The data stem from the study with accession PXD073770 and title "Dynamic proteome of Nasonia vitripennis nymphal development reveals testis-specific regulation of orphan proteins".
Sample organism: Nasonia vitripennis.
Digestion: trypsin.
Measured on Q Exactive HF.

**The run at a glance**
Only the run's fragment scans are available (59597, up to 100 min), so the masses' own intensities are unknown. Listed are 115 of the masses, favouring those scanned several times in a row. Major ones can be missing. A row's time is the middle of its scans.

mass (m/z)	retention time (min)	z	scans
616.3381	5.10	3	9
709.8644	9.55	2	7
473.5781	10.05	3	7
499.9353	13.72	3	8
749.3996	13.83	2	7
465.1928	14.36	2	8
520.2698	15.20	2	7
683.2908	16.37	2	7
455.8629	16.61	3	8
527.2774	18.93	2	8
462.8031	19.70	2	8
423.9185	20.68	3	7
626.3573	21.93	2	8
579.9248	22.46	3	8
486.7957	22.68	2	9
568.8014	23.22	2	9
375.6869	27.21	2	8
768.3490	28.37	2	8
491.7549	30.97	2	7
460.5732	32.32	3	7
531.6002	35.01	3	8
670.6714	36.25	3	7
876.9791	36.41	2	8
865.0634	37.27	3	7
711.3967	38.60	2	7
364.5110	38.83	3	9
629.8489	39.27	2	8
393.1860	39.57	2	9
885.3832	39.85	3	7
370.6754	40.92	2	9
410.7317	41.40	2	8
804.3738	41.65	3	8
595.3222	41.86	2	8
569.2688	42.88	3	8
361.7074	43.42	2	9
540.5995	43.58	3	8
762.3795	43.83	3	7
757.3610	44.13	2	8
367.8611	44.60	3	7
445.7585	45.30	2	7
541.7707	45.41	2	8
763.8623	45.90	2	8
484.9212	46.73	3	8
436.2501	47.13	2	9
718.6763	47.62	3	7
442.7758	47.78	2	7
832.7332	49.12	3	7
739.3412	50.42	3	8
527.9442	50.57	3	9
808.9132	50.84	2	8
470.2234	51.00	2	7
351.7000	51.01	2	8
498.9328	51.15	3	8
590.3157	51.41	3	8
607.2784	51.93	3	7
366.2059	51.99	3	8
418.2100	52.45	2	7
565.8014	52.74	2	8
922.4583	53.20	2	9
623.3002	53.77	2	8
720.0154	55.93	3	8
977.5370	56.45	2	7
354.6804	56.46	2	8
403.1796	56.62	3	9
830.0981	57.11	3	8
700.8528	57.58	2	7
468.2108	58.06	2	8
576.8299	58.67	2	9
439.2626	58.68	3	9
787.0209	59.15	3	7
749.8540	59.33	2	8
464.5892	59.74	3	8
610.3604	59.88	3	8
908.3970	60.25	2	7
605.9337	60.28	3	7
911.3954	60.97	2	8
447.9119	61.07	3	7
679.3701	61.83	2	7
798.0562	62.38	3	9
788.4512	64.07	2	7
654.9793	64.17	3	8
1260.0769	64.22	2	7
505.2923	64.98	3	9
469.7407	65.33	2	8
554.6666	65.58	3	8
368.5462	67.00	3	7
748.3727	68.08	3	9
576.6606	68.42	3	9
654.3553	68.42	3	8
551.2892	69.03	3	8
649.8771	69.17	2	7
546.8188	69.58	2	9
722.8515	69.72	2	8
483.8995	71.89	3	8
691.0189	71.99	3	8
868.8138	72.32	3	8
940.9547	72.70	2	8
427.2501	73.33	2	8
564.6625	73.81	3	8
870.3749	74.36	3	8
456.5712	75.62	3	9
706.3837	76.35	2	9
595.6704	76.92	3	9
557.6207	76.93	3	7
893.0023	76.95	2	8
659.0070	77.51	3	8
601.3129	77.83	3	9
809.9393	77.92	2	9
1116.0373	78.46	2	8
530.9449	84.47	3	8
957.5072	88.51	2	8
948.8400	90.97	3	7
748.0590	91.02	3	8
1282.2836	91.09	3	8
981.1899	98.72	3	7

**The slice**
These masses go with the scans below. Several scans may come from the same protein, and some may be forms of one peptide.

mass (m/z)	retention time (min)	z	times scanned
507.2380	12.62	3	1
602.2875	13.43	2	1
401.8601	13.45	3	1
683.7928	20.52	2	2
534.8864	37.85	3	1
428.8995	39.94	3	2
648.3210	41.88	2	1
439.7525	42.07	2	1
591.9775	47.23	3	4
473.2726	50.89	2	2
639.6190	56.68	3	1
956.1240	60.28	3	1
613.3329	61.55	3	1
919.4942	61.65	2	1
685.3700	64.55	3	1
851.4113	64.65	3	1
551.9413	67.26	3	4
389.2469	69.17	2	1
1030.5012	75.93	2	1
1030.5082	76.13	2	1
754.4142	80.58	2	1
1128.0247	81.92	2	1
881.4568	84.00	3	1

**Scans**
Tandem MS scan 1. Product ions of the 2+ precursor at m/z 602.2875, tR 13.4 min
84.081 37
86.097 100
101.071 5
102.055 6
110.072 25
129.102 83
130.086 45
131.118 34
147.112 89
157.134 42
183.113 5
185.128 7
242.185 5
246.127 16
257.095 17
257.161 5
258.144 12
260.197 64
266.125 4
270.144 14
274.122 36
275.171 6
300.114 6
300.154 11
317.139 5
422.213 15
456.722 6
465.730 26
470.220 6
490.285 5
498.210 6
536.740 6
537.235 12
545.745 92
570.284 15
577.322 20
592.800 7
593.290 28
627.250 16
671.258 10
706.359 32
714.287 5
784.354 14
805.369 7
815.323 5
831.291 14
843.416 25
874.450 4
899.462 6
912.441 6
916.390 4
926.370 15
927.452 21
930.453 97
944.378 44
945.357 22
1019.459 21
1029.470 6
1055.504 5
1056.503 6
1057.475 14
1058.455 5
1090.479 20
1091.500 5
ID: IC[Carbamidomethyl]SHESTELK
Assignment confidence: 99%
Alternative assignments: n/a
From: S-formylglutathione hydrolase (A0A7M7Q0H1)
Fragment assignments:
m/z 147.11: y(1)
m/z 260.20: y(2)
m/z 490.29: y(4)
m/z 577.32: y(5)
m/z 706.36: y(6)
m/z 843.42: y(7)
m/z 422.21: y(7)++
m/z 930.45: y(8)
m/z 465.73: y(8)++
m/z 1090.48: y(9)
m/z 545.75: y(9)++
m/z 274.12: b(2)
m/z 498.21: b(4)
m/z 627.25: b(5)
m/z 714.29: b(6)
m/z 815.32: b(7)
m/z 944.38: b(8)
m/z 1057.48: b(9)
m/z 129.10: y(1)-H2O
m/z 130.09: y(1)-NH3
m/z 242.19: y(2)-H2O
m/z 912.44: y(8)-H2O
m/z 456.72: y(8)-H2O++
m/z 536.74: y(9)-H2O++
m/z 537.24: y(9)-NH3++
m/z 926.37: b(8)-H2O
m/z 246.13: a(2)
m/z 470.22: a(4)
m/z 1029.47: a(9)
m/z 593.29: precursor-H2O++
m/z 84.08: imm K-NH3
m/z 86.10: imm L/I
m/z 102.06: imm E
m/z 110.07: imm H

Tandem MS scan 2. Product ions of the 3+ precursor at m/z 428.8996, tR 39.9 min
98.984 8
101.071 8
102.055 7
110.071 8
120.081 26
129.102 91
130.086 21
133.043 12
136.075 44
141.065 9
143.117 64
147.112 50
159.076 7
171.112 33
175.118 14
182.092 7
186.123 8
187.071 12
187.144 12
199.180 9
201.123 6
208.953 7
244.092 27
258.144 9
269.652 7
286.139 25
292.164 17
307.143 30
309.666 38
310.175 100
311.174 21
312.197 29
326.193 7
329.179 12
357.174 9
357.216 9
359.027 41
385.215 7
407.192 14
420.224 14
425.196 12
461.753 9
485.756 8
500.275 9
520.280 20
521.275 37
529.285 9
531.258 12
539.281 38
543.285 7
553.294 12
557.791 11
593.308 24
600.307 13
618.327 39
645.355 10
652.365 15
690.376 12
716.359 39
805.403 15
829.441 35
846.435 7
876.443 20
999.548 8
ID: VADGLLYKDYK
Assignment confidence: 99%
Alternative assignments: n/a
From: DJ-1/PfpI domain-containing protein (A0A7M7QSU8)
Fragment assignments:
m/z 147.11: y(1)
m/z 310.18: y(2)
m/z 425.20: y(3)
m/z 553.29: y(4)
m/z 716.36: y(5)
m/z 829.44: y(6)
m/z 999.55: y(8)
m/z 500.28: y(8)++
m/z 557.79: y(9)++
m/z 593.31: y(10)++
m/z 171.11: b(2)
m/z 286.14: b(3)
m/z 129.10: y(1)-H2O
m/z 130.09: y(1)-NH3
m/z 292.16: y(2)-H2O
m/z 407.19: y(3)-H2O
m/z 143.12: a(2)
m/z 258.14: a(3)
m/z 244.09: int. ADG
m/z 357.17: int. ADGL
m/z 136.08: imm Y
Further peaks fit a co-eluting peptide: QAIKDLPTLC[Carbamidomethyl]K (3+), giving y(2) 307.14, y(3) 420.22, y(4) 521.28, y(5) 618.33, y(7) 846.44

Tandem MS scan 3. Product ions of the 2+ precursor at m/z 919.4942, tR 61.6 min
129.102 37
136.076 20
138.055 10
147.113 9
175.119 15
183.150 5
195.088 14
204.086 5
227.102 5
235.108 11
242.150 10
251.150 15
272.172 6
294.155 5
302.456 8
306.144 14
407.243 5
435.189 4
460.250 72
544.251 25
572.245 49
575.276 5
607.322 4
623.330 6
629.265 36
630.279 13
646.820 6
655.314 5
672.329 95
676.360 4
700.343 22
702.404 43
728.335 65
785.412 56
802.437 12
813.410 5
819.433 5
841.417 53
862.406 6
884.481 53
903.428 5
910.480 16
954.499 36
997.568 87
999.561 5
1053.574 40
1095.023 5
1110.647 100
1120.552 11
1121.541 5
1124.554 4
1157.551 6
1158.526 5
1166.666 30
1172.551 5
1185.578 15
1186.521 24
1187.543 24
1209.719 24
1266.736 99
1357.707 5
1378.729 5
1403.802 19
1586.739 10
ID: YAAEHGVILVIPDTSPR
Assignment confidence: 99%
Alternative assignments: n/a
From: S-formylglutathione hydrolase (A0A7M7Q0H1)
Fragment assignments:
m/z 175.12: y(1)
m/z 272.17: y(2)
m/z 460.25: y(4)
m/z 575.28: y(5)
m/z 672.33: y(6)
m/z 785.41: y(7)
m/z 884.48: y(8)
m/z 997.57: y(9)
m/z 1110.65: y(10)
m/z 1209.72: y(11)
m/z 1266.74: y(12)
m/z 1403.80: y(13)
m/z 702.40: y(13)++
m/z 802.44: y(15)++
m/z 235.11: b(2)
m/z 306.14: b(3)
m/z 435.19: b(4)
m/z 572.25: b(5)
m/z 629.27: b(6)
m/z 728.34: b(7)
m/z 841.42: b(8)
m/z 954.50: b(9)
m/z 1053.57: b(10)
m/z 1166.67: b(11)
m/z 1378.73: b(13)
m/z 544.25: a(5)
m/z 700.34: a(7)
m/z 910.48: precursor-H2O++
m/z 195.09: int. HG
m/z 294.16: int. HGV
m/z 136.08: imm Y

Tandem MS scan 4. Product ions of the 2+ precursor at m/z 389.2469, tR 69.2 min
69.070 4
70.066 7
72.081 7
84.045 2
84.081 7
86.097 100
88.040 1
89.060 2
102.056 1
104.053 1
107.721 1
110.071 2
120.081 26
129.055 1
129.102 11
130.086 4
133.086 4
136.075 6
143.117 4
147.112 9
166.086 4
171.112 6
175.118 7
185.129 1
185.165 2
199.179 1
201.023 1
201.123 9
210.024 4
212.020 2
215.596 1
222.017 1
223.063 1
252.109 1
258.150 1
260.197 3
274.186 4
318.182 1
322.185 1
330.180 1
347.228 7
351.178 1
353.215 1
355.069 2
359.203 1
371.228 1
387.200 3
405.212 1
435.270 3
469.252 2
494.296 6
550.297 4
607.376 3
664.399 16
ID: IGLFSLK
Assignment confidence: 95%
Alternative assignments: n/a
From: Guanine nucleotide-binding protein subunit beta-like protein 1 (100679284, A0A7M7QIS4)
Fragment assignments:
m/z 147.11: y(1)
m/z 260.20: y(2)
m/z 347.23: y(3)
m/z 494.30: y(4)
m/z 607.38: y(5)
m/z 664.40: y(6)
m/z 171.11: b(2)
m/z 129.10: y(1)-H2O
m/z 130.09: y(1)-NH3
m/z 143.12: a(2)
m/z 201.12: int. SL
m/z 318.18: int. GLF
m/z 405.21: int. GLFS
m/z 84.08: imm K-NH3
m/z 86.10: imm L/I
m/z 120.08: imm F

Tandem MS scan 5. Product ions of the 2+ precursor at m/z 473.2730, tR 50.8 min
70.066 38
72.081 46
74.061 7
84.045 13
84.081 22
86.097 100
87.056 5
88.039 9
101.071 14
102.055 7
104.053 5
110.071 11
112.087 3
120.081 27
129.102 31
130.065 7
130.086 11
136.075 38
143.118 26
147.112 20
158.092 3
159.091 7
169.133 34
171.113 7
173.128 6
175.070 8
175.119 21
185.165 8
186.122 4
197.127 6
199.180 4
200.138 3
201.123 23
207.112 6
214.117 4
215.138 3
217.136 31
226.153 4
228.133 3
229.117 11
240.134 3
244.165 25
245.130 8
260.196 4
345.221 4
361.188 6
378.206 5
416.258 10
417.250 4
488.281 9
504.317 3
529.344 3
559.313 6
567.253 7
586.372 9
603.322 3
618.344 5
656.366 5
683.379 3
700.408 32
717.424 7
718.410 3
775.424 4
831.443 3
ID: LMNGLAGIR via the M+1 peak
Assignment confidence: 90%
Alternative assignments: n/a
From: Aminopeptidase (A0A7M7TCR3)
Fragment assignments:
m/z 175.12: y(1)
m/z 345.22: y(3)
m/z 416.26: y(4)
m/z 529.34: y(5)
m/z 586.37: y(6)
m/z 700.41: y(7)
m/z 831.44: y(8)
m/z 245.13: b(2)
m/z 158.09: y(1)-NH3
m/z 683.38: y(7)-NH3
m/z 217.14: a(2)
m/z 86.10: imm L/I
m/z 87.06: imm N
m/z 104.05: imm M
m/z 112.09: imm R-NH3
Further peaks fit a co-eluting peptide: AFRLDC[Carbamidomethyl]PAALER (3+), giving y(4) 488.28, y(5) 559.31, b(5) 603.32, y(6) 656.37

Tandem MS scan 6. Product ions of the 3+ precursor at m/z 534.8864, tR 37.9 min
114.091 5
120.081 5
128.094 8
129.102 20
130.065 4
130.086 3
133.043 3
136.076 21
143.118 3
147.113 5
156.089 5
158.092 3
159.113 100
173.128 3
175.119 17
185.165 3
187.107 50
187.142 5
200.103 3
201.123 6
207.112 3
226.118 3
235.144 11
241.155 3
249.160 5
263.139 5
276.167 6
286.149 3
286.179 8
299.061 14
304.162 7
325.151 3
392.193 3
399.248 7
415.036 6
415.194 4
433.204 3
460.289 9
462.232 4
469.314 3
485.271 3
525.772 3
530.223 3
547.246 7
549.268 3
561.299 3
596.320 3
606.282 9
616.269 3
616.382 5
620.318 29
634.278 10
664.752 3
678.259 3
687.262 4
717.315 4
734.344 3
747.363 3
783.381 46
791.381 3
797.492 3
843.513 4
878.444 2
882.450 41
ID: no confident match

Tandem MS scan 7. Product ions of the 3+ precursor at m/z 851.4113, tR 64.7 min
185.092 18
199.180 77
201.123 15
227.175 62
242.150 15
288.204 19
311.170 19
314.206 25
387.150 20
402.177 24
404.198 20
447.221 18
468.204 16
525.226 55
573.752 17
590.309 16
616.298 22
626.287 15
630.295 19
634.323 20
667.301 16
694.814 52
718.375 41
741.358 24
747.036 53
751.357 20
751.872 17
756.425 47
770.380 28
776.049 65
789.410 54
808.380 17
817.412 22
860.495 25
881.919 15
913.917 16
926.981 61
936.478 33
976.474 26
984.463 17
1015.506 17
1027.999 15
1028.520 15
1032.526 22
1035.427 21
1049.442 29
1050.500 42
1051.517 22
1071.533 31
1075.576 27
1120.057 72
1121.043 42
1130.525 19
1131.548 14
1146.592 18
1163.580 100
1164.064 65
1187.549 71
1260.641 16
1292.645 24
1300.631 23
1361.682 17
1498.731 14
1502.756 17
ID: no reliable match
A peptide near this m/z would explain some peaks: AGLC[Carbamidomethyl]IGDSGDPLVQDGK (2+), giving b(3) 242.15, b(4) 402.18, y(4) 447.22, y(7) 756.43, y(10) 1015.51, y(11) 1130.53, y(12) 1187.55, y(13) 1300.63

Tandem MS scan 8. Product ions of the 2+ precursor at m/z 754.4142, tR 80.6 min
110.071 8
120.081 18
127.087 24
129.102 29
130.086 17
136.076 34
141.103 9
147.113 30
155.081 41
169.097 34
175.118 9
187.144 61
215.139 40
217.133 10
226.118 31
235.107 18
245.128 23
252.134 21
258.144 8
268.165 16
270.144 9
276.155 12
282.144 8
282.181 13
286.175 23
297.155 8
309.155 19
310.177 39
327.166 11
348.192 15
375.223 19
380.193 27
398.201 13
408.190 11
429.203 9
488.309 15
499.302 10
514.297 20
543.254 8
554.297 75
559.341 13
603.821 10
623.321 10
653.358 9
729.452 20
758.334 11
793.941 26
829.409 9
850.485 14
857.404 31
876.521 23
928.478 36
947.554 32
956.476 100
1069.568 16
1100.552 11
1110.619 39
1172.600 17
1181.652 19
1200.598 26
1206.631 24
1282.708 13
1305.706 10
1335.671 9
ID: GPATAYAFGLAIVEK
Assignment confidence: 99%
Alternative assignments: n/a
From: DJ-1/PfpI domain-containing protein (A0A7M7QSU8)
Fragment assignments:
m/z 147.11: y(1)
m/z 276.16: y(2)
m/z 375.22: y(3)
m/z 488.31: y(4)
m/z 559.34: y(5)
m/z 729.45: y(7)
m/z 876.52: y(8)
m/z 947.55: y(9)
m/z 1110.62: y(10)
m/z 1181.65: y(11)
m/z 1282.71: y(12)
m/z 155.08: b(2)
m/z 226.12: b(3)
m/z 327.17: b(4)
m/z 398.20: b(5)
m/z 129.10: y(1)-H2O
m/z 130.09: y(1)-NH3
m/z 258.14: y(2)-H2O
m/z 309.16: b(4)-H2O
m/z 380.19: b(5)-H2O
m/z 543.25: b(6)-H2O
m/z 127.09: a(2)
m/z 252.13: int. PAT-H2O
m/z 270.14: int. PAT
m/z 120.08: imm F
m/z 136.08: imm Y
Further peaks fit a co-eluting peptide: RDWWNVVPFYK (2+), giving y(2) 310.18, y(4) 554.30, b(5) 758.33, b(6) 857.40, b(7) 956.48, b(9) 1200.60

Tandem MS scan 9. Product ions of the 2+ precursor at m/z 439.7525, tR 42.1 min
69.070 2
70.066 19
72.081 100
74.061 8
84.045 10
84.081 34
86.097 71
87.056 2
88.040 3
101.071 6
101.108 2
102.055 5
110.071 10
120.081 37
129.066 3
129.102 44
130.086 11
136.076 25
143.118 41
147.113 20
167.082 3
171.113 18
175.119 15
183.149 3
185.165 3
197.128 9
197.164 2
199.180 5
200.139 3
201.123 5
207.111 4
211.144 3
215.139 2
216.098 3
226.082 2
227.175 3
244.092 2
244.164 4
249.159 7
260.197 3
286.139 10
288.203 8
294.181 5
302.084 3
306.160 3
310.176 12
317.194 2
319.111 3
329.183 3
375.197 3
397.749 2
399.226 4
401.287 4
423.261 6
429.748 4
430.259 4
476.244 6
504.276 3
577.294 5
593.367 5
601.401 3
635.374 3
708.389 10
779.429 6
Compared with scan 2, the neutral mass is about 406.19 Da lighter. Recurring here: that scan's b(2), b(3), y(1) and y(2). Shifted by that mass: that scan's y(6) to 423.26 (y(3) here), y(8) to 593.37 (y(5) here).
ID: VADGLLYK
Assignment confidence: 99%
Alternative assignments: n/a
From: DJ-1/PfpI domain-containing protein (A0A7M7QSU8)
Fragment assignments:
m/z 147.11: y(1)
m/z 310.18: y(2)
m/z 423.26: y(3)
m/z 593.37: y(5)
m/z 708.39: y(6)
m/z 779.43: y(7)
m/z 171.11: b(2)
m/z 286.14: b(3)
m/z 129.10: y(1)-H2O
m/z 130.09: y(1)-NH3
m/z 143.12: a(2)
m/z 199.18: int. LL-CO
m/z 227.18: int. LL
m/z 244.09: int. ADG
m/z 399.23: int. DGLL
m/z 72.08: imm V
m/z 84.08: imm K-NH3
m/z 86.10: imm L/I
m/z 88.04: imm D
m/z 101.11: imm K
m/z 136.08: imm Y

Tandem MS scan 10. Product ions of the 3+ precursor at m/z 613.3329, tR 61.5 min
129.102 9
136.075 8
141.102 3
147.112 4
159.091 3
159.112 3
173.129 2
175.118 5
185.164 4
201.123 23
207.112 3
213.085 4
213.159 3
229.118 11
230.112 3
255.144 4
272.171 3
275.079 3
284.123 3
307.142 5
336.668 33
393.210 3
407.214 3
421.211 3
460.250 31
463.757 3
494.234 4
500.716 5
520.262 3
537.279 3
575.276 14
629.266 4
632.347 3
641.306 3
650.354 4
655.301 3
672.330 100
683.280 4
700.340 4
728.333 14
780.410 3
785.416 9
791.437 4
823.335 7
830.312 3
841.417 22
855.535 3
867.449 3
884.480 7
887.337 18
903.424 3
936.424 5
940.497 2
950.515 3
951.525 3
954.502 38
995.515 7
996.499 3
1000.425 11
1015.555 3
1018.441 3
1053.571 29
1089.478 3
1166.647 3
The same neutral mass as scan 3, in a different charge state and at about the same time. Shared peaks include that scan's b(11), y(1), y(2), y(4), y(5), y(6), y(7) and y(8).
ID: YAAEHGVILVIPDTSPR
Assignment confidence: 99%
Alternative assignments: n/a
From: S-formylglutathione hydrolase (A0A7M7Q0H1)
Fragment assignments:
m/z 175.12: y(1)
m/z 272.17: y(2)
m/z 460.25: y(4)
m/z 575.28: y(5)
m/z 672.33: y(6)
m/z 336.67: y(6)++
m/z 785.42: y(7)
m/z 393.21: y(7)++
m/z 884.48: y(8)
m/z 629.27: b(6)
m/z 728.33: b(7)
m/z 841.42: b(8)
m/z 421.21: b(8)++
m/z 954.50: b(9)
m/z 1053.57: b(10)
m/z 1166.65: b(11)
m/z 255.14: y(2)-NH3
m/z 655.30: y(6)-NH3
m/z 867.45: y(8)-NH3
m/z 207.11: a(2)
m/z 700.34: a(7)
m/z 185.16: int. VI-CO
m/z 213.09: int. PD
m/z 213.16: int. VI
m/z 136.08: imm Y

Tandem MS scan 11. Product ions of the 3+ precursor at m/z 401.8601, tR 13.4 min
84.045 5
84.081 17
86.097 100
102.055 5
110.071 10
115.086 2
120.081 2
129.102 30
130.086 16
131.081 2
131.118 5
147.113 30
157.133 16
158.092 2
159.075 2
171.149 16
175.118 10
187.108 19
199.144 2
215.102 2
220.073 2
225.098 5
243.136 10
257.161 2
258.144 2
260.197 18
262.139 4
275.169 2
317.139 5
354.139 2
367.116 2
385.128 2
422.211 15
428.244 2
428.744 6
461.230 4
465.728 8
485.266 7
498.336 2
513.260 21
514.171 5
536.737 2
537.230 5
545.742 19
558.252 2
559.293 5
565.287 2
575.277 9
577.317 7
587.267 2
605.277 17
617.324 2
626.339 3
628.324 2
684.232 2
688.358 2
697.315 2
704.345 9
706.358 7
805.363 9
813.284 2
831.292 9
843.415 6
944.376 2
Same neutral mass as scan 1, at another charge and at about the same time. Shared peaks include that scan's y(1), y(2), y(5), y(6), y(7), y(7)++, y(8)++ and y(9)++.
ID: IC[Carbamidomethyl]SHESTELK
Assignment confidence: 99%
Alternative assignments: n/a
From: S-formylglutathione hydrolase (A0A7M7Q0H1)
Fragment assignments:
m/z 147.11: y(1)
m/z 260.20: y(2)
m/z 577.32: y(5)
m/z 706.36: y(6)
m/z 843.42: y(7)
m/z 422.21: y(7)++
m/z 465.73: y(8)++
m/z 545.74: y(9)++
m/z 944.38: b(8)
m/z 129.10: y(1)-H2O
m/z 130.09: y(1)-NH3
m/z 536.74: y(9)-H2O++
m/z 537.23: y(9)-NH3++
m/z 225.10: int. SH
m/z 354.14: int. SHE
m/z 367.12: int. C[Carbamidomethyl]SH-H2O
m/z 385.13: int. C[Carbamidomethyl]SH
m/z 514.17: int. C[Carbamidomethyl]SHE
m/z 84.05: imm E-H2O
m/z 84.08: imm K-NH3
m/z 86.10: imm L/I
m/z 102.06: imm E
m/z 110.07: imm H

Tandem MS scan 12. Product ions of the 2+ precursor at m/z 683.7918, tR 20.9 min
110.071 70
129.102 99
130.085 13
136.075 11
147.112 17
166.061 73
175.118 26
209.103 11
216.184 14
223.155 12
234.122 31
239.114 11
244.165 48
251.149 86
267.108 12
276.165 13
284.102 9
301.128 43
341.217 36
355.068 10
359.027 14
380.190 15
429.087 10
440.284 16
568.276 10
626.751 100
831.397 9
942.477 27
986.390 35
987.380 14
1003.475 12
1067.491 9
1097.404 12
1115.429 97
ID: unknown

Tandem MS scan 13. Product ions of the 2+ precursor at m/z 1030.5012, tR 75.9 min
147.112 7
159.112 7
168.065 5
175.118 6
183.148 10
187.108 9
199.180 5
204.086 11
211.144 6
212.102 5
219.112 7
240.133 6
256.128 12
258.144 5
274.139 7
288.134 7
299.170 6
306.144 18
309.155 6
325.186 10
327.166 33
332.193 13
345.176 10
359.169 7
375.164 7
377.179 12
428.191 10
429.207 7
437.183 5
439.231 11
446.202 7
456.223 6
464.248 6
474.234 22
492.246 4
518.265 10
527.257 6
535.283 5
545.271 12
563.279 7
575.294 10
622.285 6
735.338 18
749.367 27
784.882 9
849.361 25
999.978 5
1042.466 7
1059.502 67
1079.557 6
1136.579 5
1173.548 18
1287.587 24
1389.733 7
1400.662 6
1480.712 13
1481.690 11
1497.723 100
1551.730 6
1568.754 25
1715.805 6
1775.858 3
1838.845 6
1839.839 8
ID: SVSAFAPINNPINC[Carbamidomethyl]GWGQK
Assignment confidence: 99%
Alternative assignments: n/a
From: S-formylglutathione hydrolase (A0A7M7Q0H1)
Fragment assignments:
m/z 147.11: y(1)
m/z 332.19: y(3)
m/z 518.27: y(4)
m/z 575.29: y(5)
m/z 849.36: y(7)
m/z 1059.50: y(9)
m/z 1173.55: y(10)
m/z 1287.59: y(11)
m/z 1400.66: y(12)
m/z 1497.72: y(13)
m/z 749.37: y(13)++
m/z 1568.75: y(14)
m/z 784.88: y(14)++
m/z 1715.81: y(15)
m/z 187.11: b(2)
m/z 274.14: b(3)
m/z 345.18: b(4)
m/z 492.25: b(5)
m/z 563.28: b(6)
m/z 258.14: y(2)-NH3
m/z 1042.47: y(9)-NH3
m/z 1480.71: y(13)-NH3
m/z 1551.73: y(14)-NH3
m/z 256.13: b(3)-H2O
m/z 327.17: b(4)-H2O
m/z 474.23: b(5)-H2O
m/z 545.27: b(6)-H2O
m/z 159.11: a(2)
m/z 464.25: a(5)
m/z 535.28: a(6)
m/z 183.15: int. PI-CO
m/z 211.14: int. PI
m/z 212.10: int. NP
m/z 219.11: int. AF
m/z 288.13: int. SAF-H2O
m/z 306.14: int. SAF
m/z 325.19: int. PIN
m/z 377.18: int. SAFA
m/z 439.23: int. PINN

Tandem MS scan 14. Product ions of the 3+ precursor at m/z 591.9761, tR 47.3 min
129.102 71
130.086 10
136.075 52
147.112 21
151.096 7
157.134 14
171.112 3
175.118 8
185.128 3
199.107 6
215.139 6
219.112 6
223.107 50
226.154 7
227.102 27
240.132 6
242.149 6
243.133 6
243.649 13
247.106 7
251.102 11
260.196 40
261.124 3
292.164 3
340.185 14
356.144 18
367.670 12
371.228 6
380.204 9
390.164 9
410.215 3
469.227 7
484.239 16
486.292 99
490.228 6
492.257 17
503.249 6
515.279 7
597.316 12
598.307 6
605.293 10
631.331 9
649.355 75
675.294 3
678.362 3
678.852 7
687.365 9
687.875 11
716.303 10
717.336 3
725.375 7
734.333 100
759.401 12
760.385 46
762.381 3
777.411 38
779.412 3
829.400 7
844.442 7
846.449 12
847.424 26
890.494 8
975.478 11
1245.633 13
ID: unassigned

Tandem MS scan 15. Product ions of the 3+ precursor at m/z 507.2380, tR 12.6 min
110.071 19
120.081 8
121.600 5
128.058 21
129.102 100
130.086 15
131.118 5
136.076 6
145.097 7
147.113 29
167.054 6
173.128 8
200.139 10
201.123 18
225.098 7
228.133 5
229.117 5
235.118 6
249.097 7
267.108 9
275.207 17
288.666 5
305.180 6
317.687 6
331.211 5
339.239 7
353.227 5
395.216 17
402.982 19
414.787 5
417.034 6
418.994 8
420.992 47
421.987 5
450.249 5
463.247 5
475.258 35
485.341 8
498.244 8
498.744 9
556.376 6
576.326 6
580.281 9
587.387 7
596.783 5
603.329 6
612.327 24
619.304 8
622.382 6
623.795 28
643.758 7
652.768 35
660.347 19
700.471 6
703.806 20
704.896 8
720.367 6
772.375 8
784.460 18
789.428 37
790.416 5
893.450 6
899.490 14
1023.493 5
Against scan 1, the neutral mass is about 316.13 Da heavier. Moved by the same mass, divided by the ion's charge: that scan's y(1) to 463.25 (y(3) here), y(2) to 576.33 (y(4) here), y(5) to 893.45 (y(7) here), y(7)++ to 580.28 (y(9)++ here), y(8)++ to 623.80 (y(10)++ here).
ID: IC[Carbamidomethyl]SHESTELKC[Carbamidomethyl]R
Assignment confidence: 90%
Alternative assignments: n/a
From: S-formylglutathione hydrolase (A0A7M7Q0H1)
Fragment assignments:
m/z 463.25: y(3)
m/z 576.33: y(4)
m/z 288.67: y(4)++
m/z 893.45: y(7)
m/z 580.28: y(9)++
m/z 623.80: y(10)++
m/z 703.81: y(11)++
m/z 110.07: imm H

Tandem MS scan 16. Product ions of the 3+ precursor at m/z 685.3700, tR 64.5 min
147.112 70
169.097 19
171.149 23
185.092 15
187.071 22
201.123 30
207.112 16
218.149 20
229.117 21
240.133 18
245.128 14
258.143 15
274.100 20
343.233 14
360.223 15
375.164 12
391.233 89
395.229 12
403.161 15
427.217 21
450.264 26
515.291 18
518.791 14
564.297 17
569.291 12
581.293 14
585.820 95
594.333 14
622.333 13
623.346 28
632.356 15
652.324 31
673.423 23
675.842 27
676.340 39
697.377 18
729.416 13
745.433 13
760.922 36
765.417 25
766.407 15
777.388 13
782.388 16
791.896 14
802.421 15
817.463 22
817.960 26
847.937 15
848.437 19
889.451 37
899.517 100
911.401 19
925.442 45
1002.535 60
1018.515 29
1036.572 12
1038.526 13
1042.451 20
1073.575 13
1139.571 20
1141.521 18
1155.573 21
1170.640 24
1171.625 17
ID: ADSFLKDQLHPESLIAAAK
Assignment confidence: 99%
Alternative assignments: n/a
From: S-formylglutathione hydrolase (A0A7M7Q0H1)
Fragment assignments:
m/z 147.11: y(1)
m/z 218.15: y(2)
m/z 360.22: y(4)
m/z 673.42: y(7)
m/z 899.52: y(9)
m/z 450.26: y(9)++
m/z 1036.57: y(10)
m/z 518.79: y(10)++
m/z 760.92: y(14)++
m/z 817.46: y(15)++
m/z 594.33: y(16)+++
m/z 623.35: y(17)+++
m/z 187.07: b(2)
m/z 274.10: b(3)
m/z 1018.52: b(9)
m/z 1155.57: b(10)
m/z 847.94: b(15)++
m/z 201.12: y(2)-NH3
m/z 403.16: b(4)-H2O
m/z 569.29: b(10)-H2O++
m/z 782.39: b(14)-H2O++
m/z 427.22: int. PESL
m/z 817.96: y(15)++ isotope
m/z 848.44: b(15)++ isotope

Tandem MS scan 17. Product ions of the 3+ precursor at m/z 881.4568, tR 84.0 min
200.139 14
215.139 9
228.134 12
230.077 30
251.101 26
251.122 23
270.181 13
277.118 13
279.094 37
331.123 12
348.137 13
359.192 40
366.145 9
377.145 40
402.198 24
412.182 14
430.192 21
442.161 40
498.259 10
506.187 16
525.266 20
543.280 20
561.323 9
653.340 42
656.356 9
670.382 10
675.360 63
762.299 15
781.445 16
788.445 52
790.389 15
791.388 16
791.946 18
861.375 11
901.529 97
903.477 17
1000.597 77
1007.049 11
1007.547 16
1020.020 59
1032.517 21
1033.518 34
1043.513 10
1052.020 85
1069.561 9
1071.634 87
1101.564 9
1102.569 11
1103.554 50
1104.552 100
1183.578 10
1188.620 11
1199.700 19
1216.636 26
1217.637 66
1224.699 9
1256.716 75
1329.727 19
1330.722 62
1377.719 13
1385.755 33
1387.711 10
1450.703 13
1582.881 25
ID: MFSYVTSELPALINEKFPTIPDK via the M+2 peak
Assignment confidence: 75%
Alternative assignments: n/a
From: S-formylglutathione hydrolase (A0A7M7Q0H1), if the peptide is right
Fragment assignments:
m/z 359.19: y(3)
m/z 670.38: y(6)
m/z 1188.62: y(10)
m/z 1582.88: y(14)
m/z 791.95: y(14)++
m/z 1007.05: y(18)++
m/z 366.15: b(3)
m/z 653.34: y(6)-NH3
m/z 348.14: b(3)-H2O
m/z 251.12: a(2)
m/z 1007.55: y(18)++ isotope

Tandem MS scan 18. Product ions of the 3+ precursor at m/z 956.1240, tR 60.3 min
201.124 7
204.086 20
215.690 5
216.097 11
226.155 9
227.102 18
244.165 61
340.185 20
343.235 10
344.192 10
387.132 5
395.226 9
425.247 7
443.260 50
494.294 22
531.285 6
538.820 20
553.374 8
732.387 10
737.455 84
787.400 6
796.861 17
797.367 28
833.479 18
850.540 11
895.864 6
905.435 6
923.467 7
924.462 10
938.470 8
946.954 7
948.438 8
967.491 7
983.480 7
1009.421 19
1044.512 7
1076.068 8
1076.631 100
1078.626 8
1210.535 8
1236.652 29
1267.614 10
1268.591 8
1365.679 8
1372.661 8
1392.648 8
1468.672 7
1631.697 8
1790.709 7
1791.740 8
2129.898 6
ID: SQKVPTNIDC[Carbamidomethyl]DNEEC[Carbamidomethyl]PELPSPIVPK
Assignment confidence: 90%
Alternative assignments: n/a
From: Rab5 GDP/GTP exchange factor (A0A7M7Q0P0)
Fragment assignments:
m/z 244.17: y(2)
m/z 343.24: y(3)
m/z 553.37: y(5)
m/z 737.46: y(7)
m/z 850.54: y(8)
m/z 1076.63: y(10)
m/z 538.82: y(10)++
m/z 1236.65: y(11)
m/z 216.10: b(2)
m/z 344.19: b(3)
m/z 443.26: b(4)
m/z 1790.71: b(15)
m/z 895.86: b(15)++
m/z 2129.90: b(18)
m/z 226.16: y(2)-H2O
m/z 425.25: b(4)-H2O
m/z 227.10: int. PE
m/z 340.19: int. PEL
m/z 387.13: int. EC[Carbamidomethyl]P
m/z 395.23: int. LPSP
m/z 494.29: int. PSPIV

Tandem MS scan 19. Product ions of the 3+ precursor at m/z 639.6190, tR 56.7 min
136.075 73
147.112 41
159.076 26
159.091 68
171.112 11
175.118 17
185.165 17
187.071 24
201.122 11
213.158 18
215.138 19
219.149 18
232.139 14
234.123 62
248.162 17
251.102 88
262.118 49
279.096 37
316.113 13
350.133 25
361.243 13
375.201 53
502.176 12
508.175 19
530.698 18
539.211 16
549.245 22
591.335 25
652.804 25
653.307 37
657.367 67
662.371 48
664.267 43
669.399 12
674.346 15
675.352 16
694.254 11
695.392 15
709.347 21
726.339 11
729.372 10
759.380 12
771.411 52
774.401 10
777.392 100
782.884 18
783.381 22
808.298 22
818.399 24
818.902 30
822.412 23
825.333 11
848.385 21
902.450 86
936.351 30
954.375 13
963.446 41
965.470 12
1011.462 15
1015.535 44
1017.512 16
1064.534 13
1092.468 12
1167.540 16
ID: EGDSHWNQWDATELTK
Assignment confidence: 99%
Alternative assignments: n/a
From: S-formylglutathione hydrolase (A0A7M7Q0H1)
Fragment assignments:
m/z 147.11: y(1)
m/z 248.16: y(2)
m/z 361.24: y(3)
m/z 591.34: y(5)
m/z 662.37: y(6)
m/z 777.39: y(7)
m/z 187.07: b(2)
m/z 954.38: b(8)
m/z 759.38: y(7)-H2O
m/z 508.18: b(5)-H2O
m/z 694.25: b(6)-H2O
m/z 808.30: b(7)-H2O
m/z 936.35: b(8)-H2O
m/z 159.08: a(2)
m/z 159.09: imm W

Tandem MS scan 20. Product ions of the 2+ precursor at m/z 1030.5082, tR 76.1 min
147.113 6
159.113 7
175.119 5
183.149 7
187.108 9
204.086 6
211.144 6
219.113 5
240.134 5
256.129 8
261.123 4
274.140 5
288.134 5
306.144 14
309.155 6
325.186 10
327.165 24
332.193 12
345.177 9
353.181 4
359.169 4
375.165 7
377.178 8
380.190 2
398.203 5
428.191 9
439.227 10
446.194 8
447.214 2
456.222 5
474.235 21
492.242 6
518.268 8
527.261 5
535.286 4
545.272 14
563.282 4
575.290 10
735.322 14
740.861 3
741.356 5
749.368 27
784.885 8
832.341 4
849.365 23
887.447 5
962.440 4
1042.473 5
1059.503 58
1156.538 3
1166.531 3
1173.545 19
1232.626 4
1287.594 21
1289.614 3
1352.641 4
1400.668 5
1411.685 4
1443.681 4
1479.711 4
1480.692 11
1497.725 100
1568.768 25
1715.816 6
The same precursor as scan 13 and at about the same time. The peaks in common include scan 13's y(10), y(11), y(12), y(13), y(13)++, y(14), y(14)++ and y(15).
ID: SVSAFAPINNPINC[Carbamidomethyl]GWGQK
Assignment confidence: 99%
Alternative assignments: n/a
From: S-formylglutathione hydrolase (A0A7M7Q0H1)
Fragment assignments:
m/z 147.11: y(1)
m/z 332.19: y(3)
m/z 518.27: y(4)
m/z 575.29: y(5)
m/z 735.32: y(6)
m/z 849.37: y(7)
m/z 962.44: y(8)
m/z 1059.50: y(9)
m/z 1173.55: y(10)
m/z 1287.59: y(11)
m/z 1400.67: y(12)
m/z 1497.73: y(13)
m/z 749.37: y(13)++
m/z 1568.77: y(14)
m/z 784.89: y(14)++
m/z 1715.82: y(15)
m/z 187.11: b(2)
m/z 274.14: b(3)
m/z 345.18: b(4)
m/z 492.24: b(5)
m/z 563.28: b(6)
m/z 832.34: y(7)-NH3
m/z 1042.47: y(9)-NH3
m/z 1480.69: y(13)-NH3
m/z 740.86: y(13)-NH3++
m/z 256.13: b(3)-H2O
m/z 327.17: b(4)-H2O
m/z 474.24: b(5)-H2O
m/z 545.27: b(6)-H2O
m/z 159.11: a(2)
m/z 535.29: a(6)
m/z 183.15: int. PI-CO
m/z 211.14: int. PI
m/z 219.11: int. AF
m/z 288.13: int. SAF-H2O
m/z 306.14: int. SAF
m/z 325.19: int. PIN
m/z 377.18: int. SAFA
m/z 439.23: int. PINN
m/z 741.36: y(13)-NH3++ isotope

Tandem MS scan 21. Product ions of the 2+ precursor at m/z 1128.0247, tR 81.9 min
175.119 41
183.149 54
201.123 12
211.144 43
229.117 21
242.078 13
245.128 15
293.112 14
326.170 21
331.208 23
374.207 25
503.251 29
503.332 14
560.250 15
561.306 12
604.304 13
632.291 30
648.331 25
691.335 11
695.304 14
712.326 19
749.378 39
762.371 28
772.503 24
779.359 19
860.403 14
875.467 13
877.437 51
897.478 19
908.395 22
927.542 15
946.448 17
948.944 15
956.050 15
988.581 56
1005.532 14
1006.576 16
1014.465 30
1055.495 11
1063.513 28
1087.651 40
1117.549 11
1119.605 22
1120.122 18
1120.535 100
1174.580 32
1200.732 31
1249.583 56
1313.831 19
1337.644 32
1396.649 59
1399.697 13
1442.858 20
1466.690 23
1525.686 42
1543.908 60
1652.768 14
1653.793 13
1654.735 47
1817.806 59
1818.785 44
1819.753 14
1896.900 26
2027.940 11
ID: DGSVPFWEYGGNAIASSENVR
Assignment confidence: 99%
Alternative assignments: n/a
From: L-type lectin-like domain-containing protein (A0A7M7QLK1)
Fragment assignments:
m/z 175.12: y(1)
m/z 604.30: y(5)
m/z 691.34: y(6)
m/z 762.37: y(7)
m/z 875.47: y(8)
m/z 1117.55: y(11)
m/z 1174.58: y(12)
m/z 1337.64: y(13)
m/z 1466.69: y(14)
m/z 1652.77: y(15)
m/z 1896.90: y(17)
m/z 948.94: y(17)++
m/z 242.08: b(3)-H2O

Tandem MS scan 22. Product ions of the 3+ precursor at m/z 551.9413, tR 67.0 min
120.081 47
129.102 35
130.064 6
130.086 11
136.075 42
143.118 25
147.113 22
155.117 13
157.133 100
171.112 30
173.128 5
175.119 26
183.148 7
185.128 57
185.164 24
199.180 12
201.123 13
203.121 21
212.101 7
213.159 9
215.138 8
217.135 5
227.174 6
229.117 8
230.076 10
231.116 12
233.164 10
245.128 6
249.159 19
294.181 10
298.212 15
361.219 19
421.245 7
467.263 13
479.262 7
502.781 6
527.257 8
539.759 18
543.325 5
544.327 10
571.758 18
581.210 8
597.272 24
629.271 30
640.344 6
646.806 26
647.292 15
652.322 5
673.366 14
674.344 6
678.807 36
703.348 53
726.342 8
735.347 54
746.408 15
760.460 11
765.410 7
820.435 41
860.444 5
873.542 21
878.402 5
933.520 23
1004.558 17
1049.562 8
ID: none found
A peptide near this m/z would explain some peaks: VAIFEHLFK (2+), giving y(1) 147.11, b(2) 171.11, y(2) 294.18, y(4) 544.33, y(5) 673.37, y(6) 820.44, y(7) 933.52, y(8) 1004.56

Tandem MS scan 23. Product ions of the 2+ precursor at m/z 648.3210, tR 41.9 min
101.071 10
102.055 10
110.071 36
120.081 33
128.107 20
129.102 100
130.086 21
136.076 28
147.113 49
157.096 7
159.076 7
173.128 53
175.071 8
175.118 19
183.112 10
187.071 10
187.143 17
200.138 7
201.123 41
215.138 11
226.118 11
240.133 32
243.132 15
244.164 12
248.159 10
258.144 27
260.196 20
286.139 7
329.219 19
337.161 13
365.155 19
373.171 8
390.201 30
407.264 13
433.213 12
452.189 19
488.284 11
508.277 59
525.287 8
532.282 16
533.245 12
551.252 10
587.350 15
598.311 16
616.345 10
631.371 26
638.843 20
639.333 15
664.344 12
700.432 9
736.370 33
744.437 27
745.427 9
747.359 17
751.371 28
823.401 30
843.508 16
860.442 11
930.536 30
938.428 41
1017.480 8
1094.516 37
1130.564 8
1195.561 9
ID: no reliable match

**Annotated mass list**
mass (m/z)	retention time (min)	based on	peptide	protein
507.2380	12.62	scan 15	IC[Carbamidomethyl]SHESTELKC[Carbamidomethyl]R	S-formylglutathione hydrolase (A0A7M7Q0H1)
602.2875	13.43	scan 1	IC[Carbamidomethyl]SHESTELK	S-formylglutathione hydrolase (A0A7M7Q0H1)
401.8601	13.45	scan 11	IC[Carbamidomethyl]SHESTELK	S-formylglutathione hydrolase (A0A7M7Q0H1)
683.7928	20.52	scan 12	unknown	-
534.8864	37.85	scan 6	unknown	-
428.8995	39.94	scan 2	VADGLLYKDYK	DJ-1/PfpI domain-containing protein (A0A7M7QSU8)
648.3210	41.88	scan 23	unknown	-
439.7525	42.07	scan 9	VADGLLYK	DJ-1/PfpI domain-containing protein (A0A7M7QSU8)
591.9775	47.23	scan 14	unknown	-
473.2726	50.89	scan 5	LMNGLAGIR via the M+1 peak	Aminopeptidase (A0A7M7TCR3)
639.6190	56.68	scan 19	EGDSHWNQWDATELTK	S-formylglutathione hydrolase (A0A7M7Q0H1)
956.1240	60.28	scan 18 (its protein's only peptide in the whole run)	SQKVPTNIDC[Carbamidomethyl]DNEEC[Carbamidomethyl]PELPSPIVPK	Rab5 GDP/GTP exchange factor (A0A7M7Q0P0) (rests on one peptide)
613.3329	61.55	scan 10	YAAEHGVILVIPDTSPR	S-formylglutathione hydrolase (A0A7M7Q0H1)
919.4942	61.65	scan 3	YAAEHGVILVIPDTSPR	S-formylglutathione hydrolase (A0A7M7Q0H1)
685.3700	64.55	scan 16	ADSFLKDQLHPESLIAAAK	S-formylglutathione hydrolase (A0A7M7Q0H1)
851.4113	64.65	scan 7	unknown	-
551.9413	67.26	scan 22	unknown	-
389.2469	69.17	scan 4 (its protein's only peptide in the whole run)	IGLFSLK	Guanine nucleotide-binding protein subunit beta-like protein 1 (A0A7M7QIS4) (rests on one peptide)
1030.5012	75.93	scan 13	SVSAFAPINNPINC[Carbamidomethyl]GWGQK	S-formylglutathione hydrolase (A0A7M7Q0H1)
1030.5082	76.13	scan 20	SVSAFAPINNPINC[Carbamidomethyl]GWGQK	S-formylglutathione hydrolase (A0A7M7Q0H1)
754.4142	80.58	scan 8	GPATAYAFGLAIVEK	DJ-1/PfpI domain-containing protein (A0A7M7QSU8)
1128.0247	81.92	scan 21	DGSVPFWEYGGNAIASSENVR	L-type lectin-like domain-containing protein (A0A7M7QLK1)
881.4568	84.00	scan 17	MFSYVTSELPALINEKFPTIPDK via the M+2 peak (uncertain)	S-formylglutathione hydrolase (A0A7M7Q0H1), if the peptide is right

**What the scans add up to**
- Scans 1, 3, 10, 11, 13, 15, 16, 19 and 20: 6 peptides of S-formylglutathione hydrolase (A0A7M7Q0H1). These scans cover residues 19-30, 71-87, 169-187, 197-212 and 228-246 of its 285 residues. Scan 17 may belong here too.
- Scans 2, 8 and 9: 3 peptides of DJ-1/PfpI domain-containing protein (A0A7M7QSU8). These scans cover residues 187-201 and 211-221 of its 221 residues.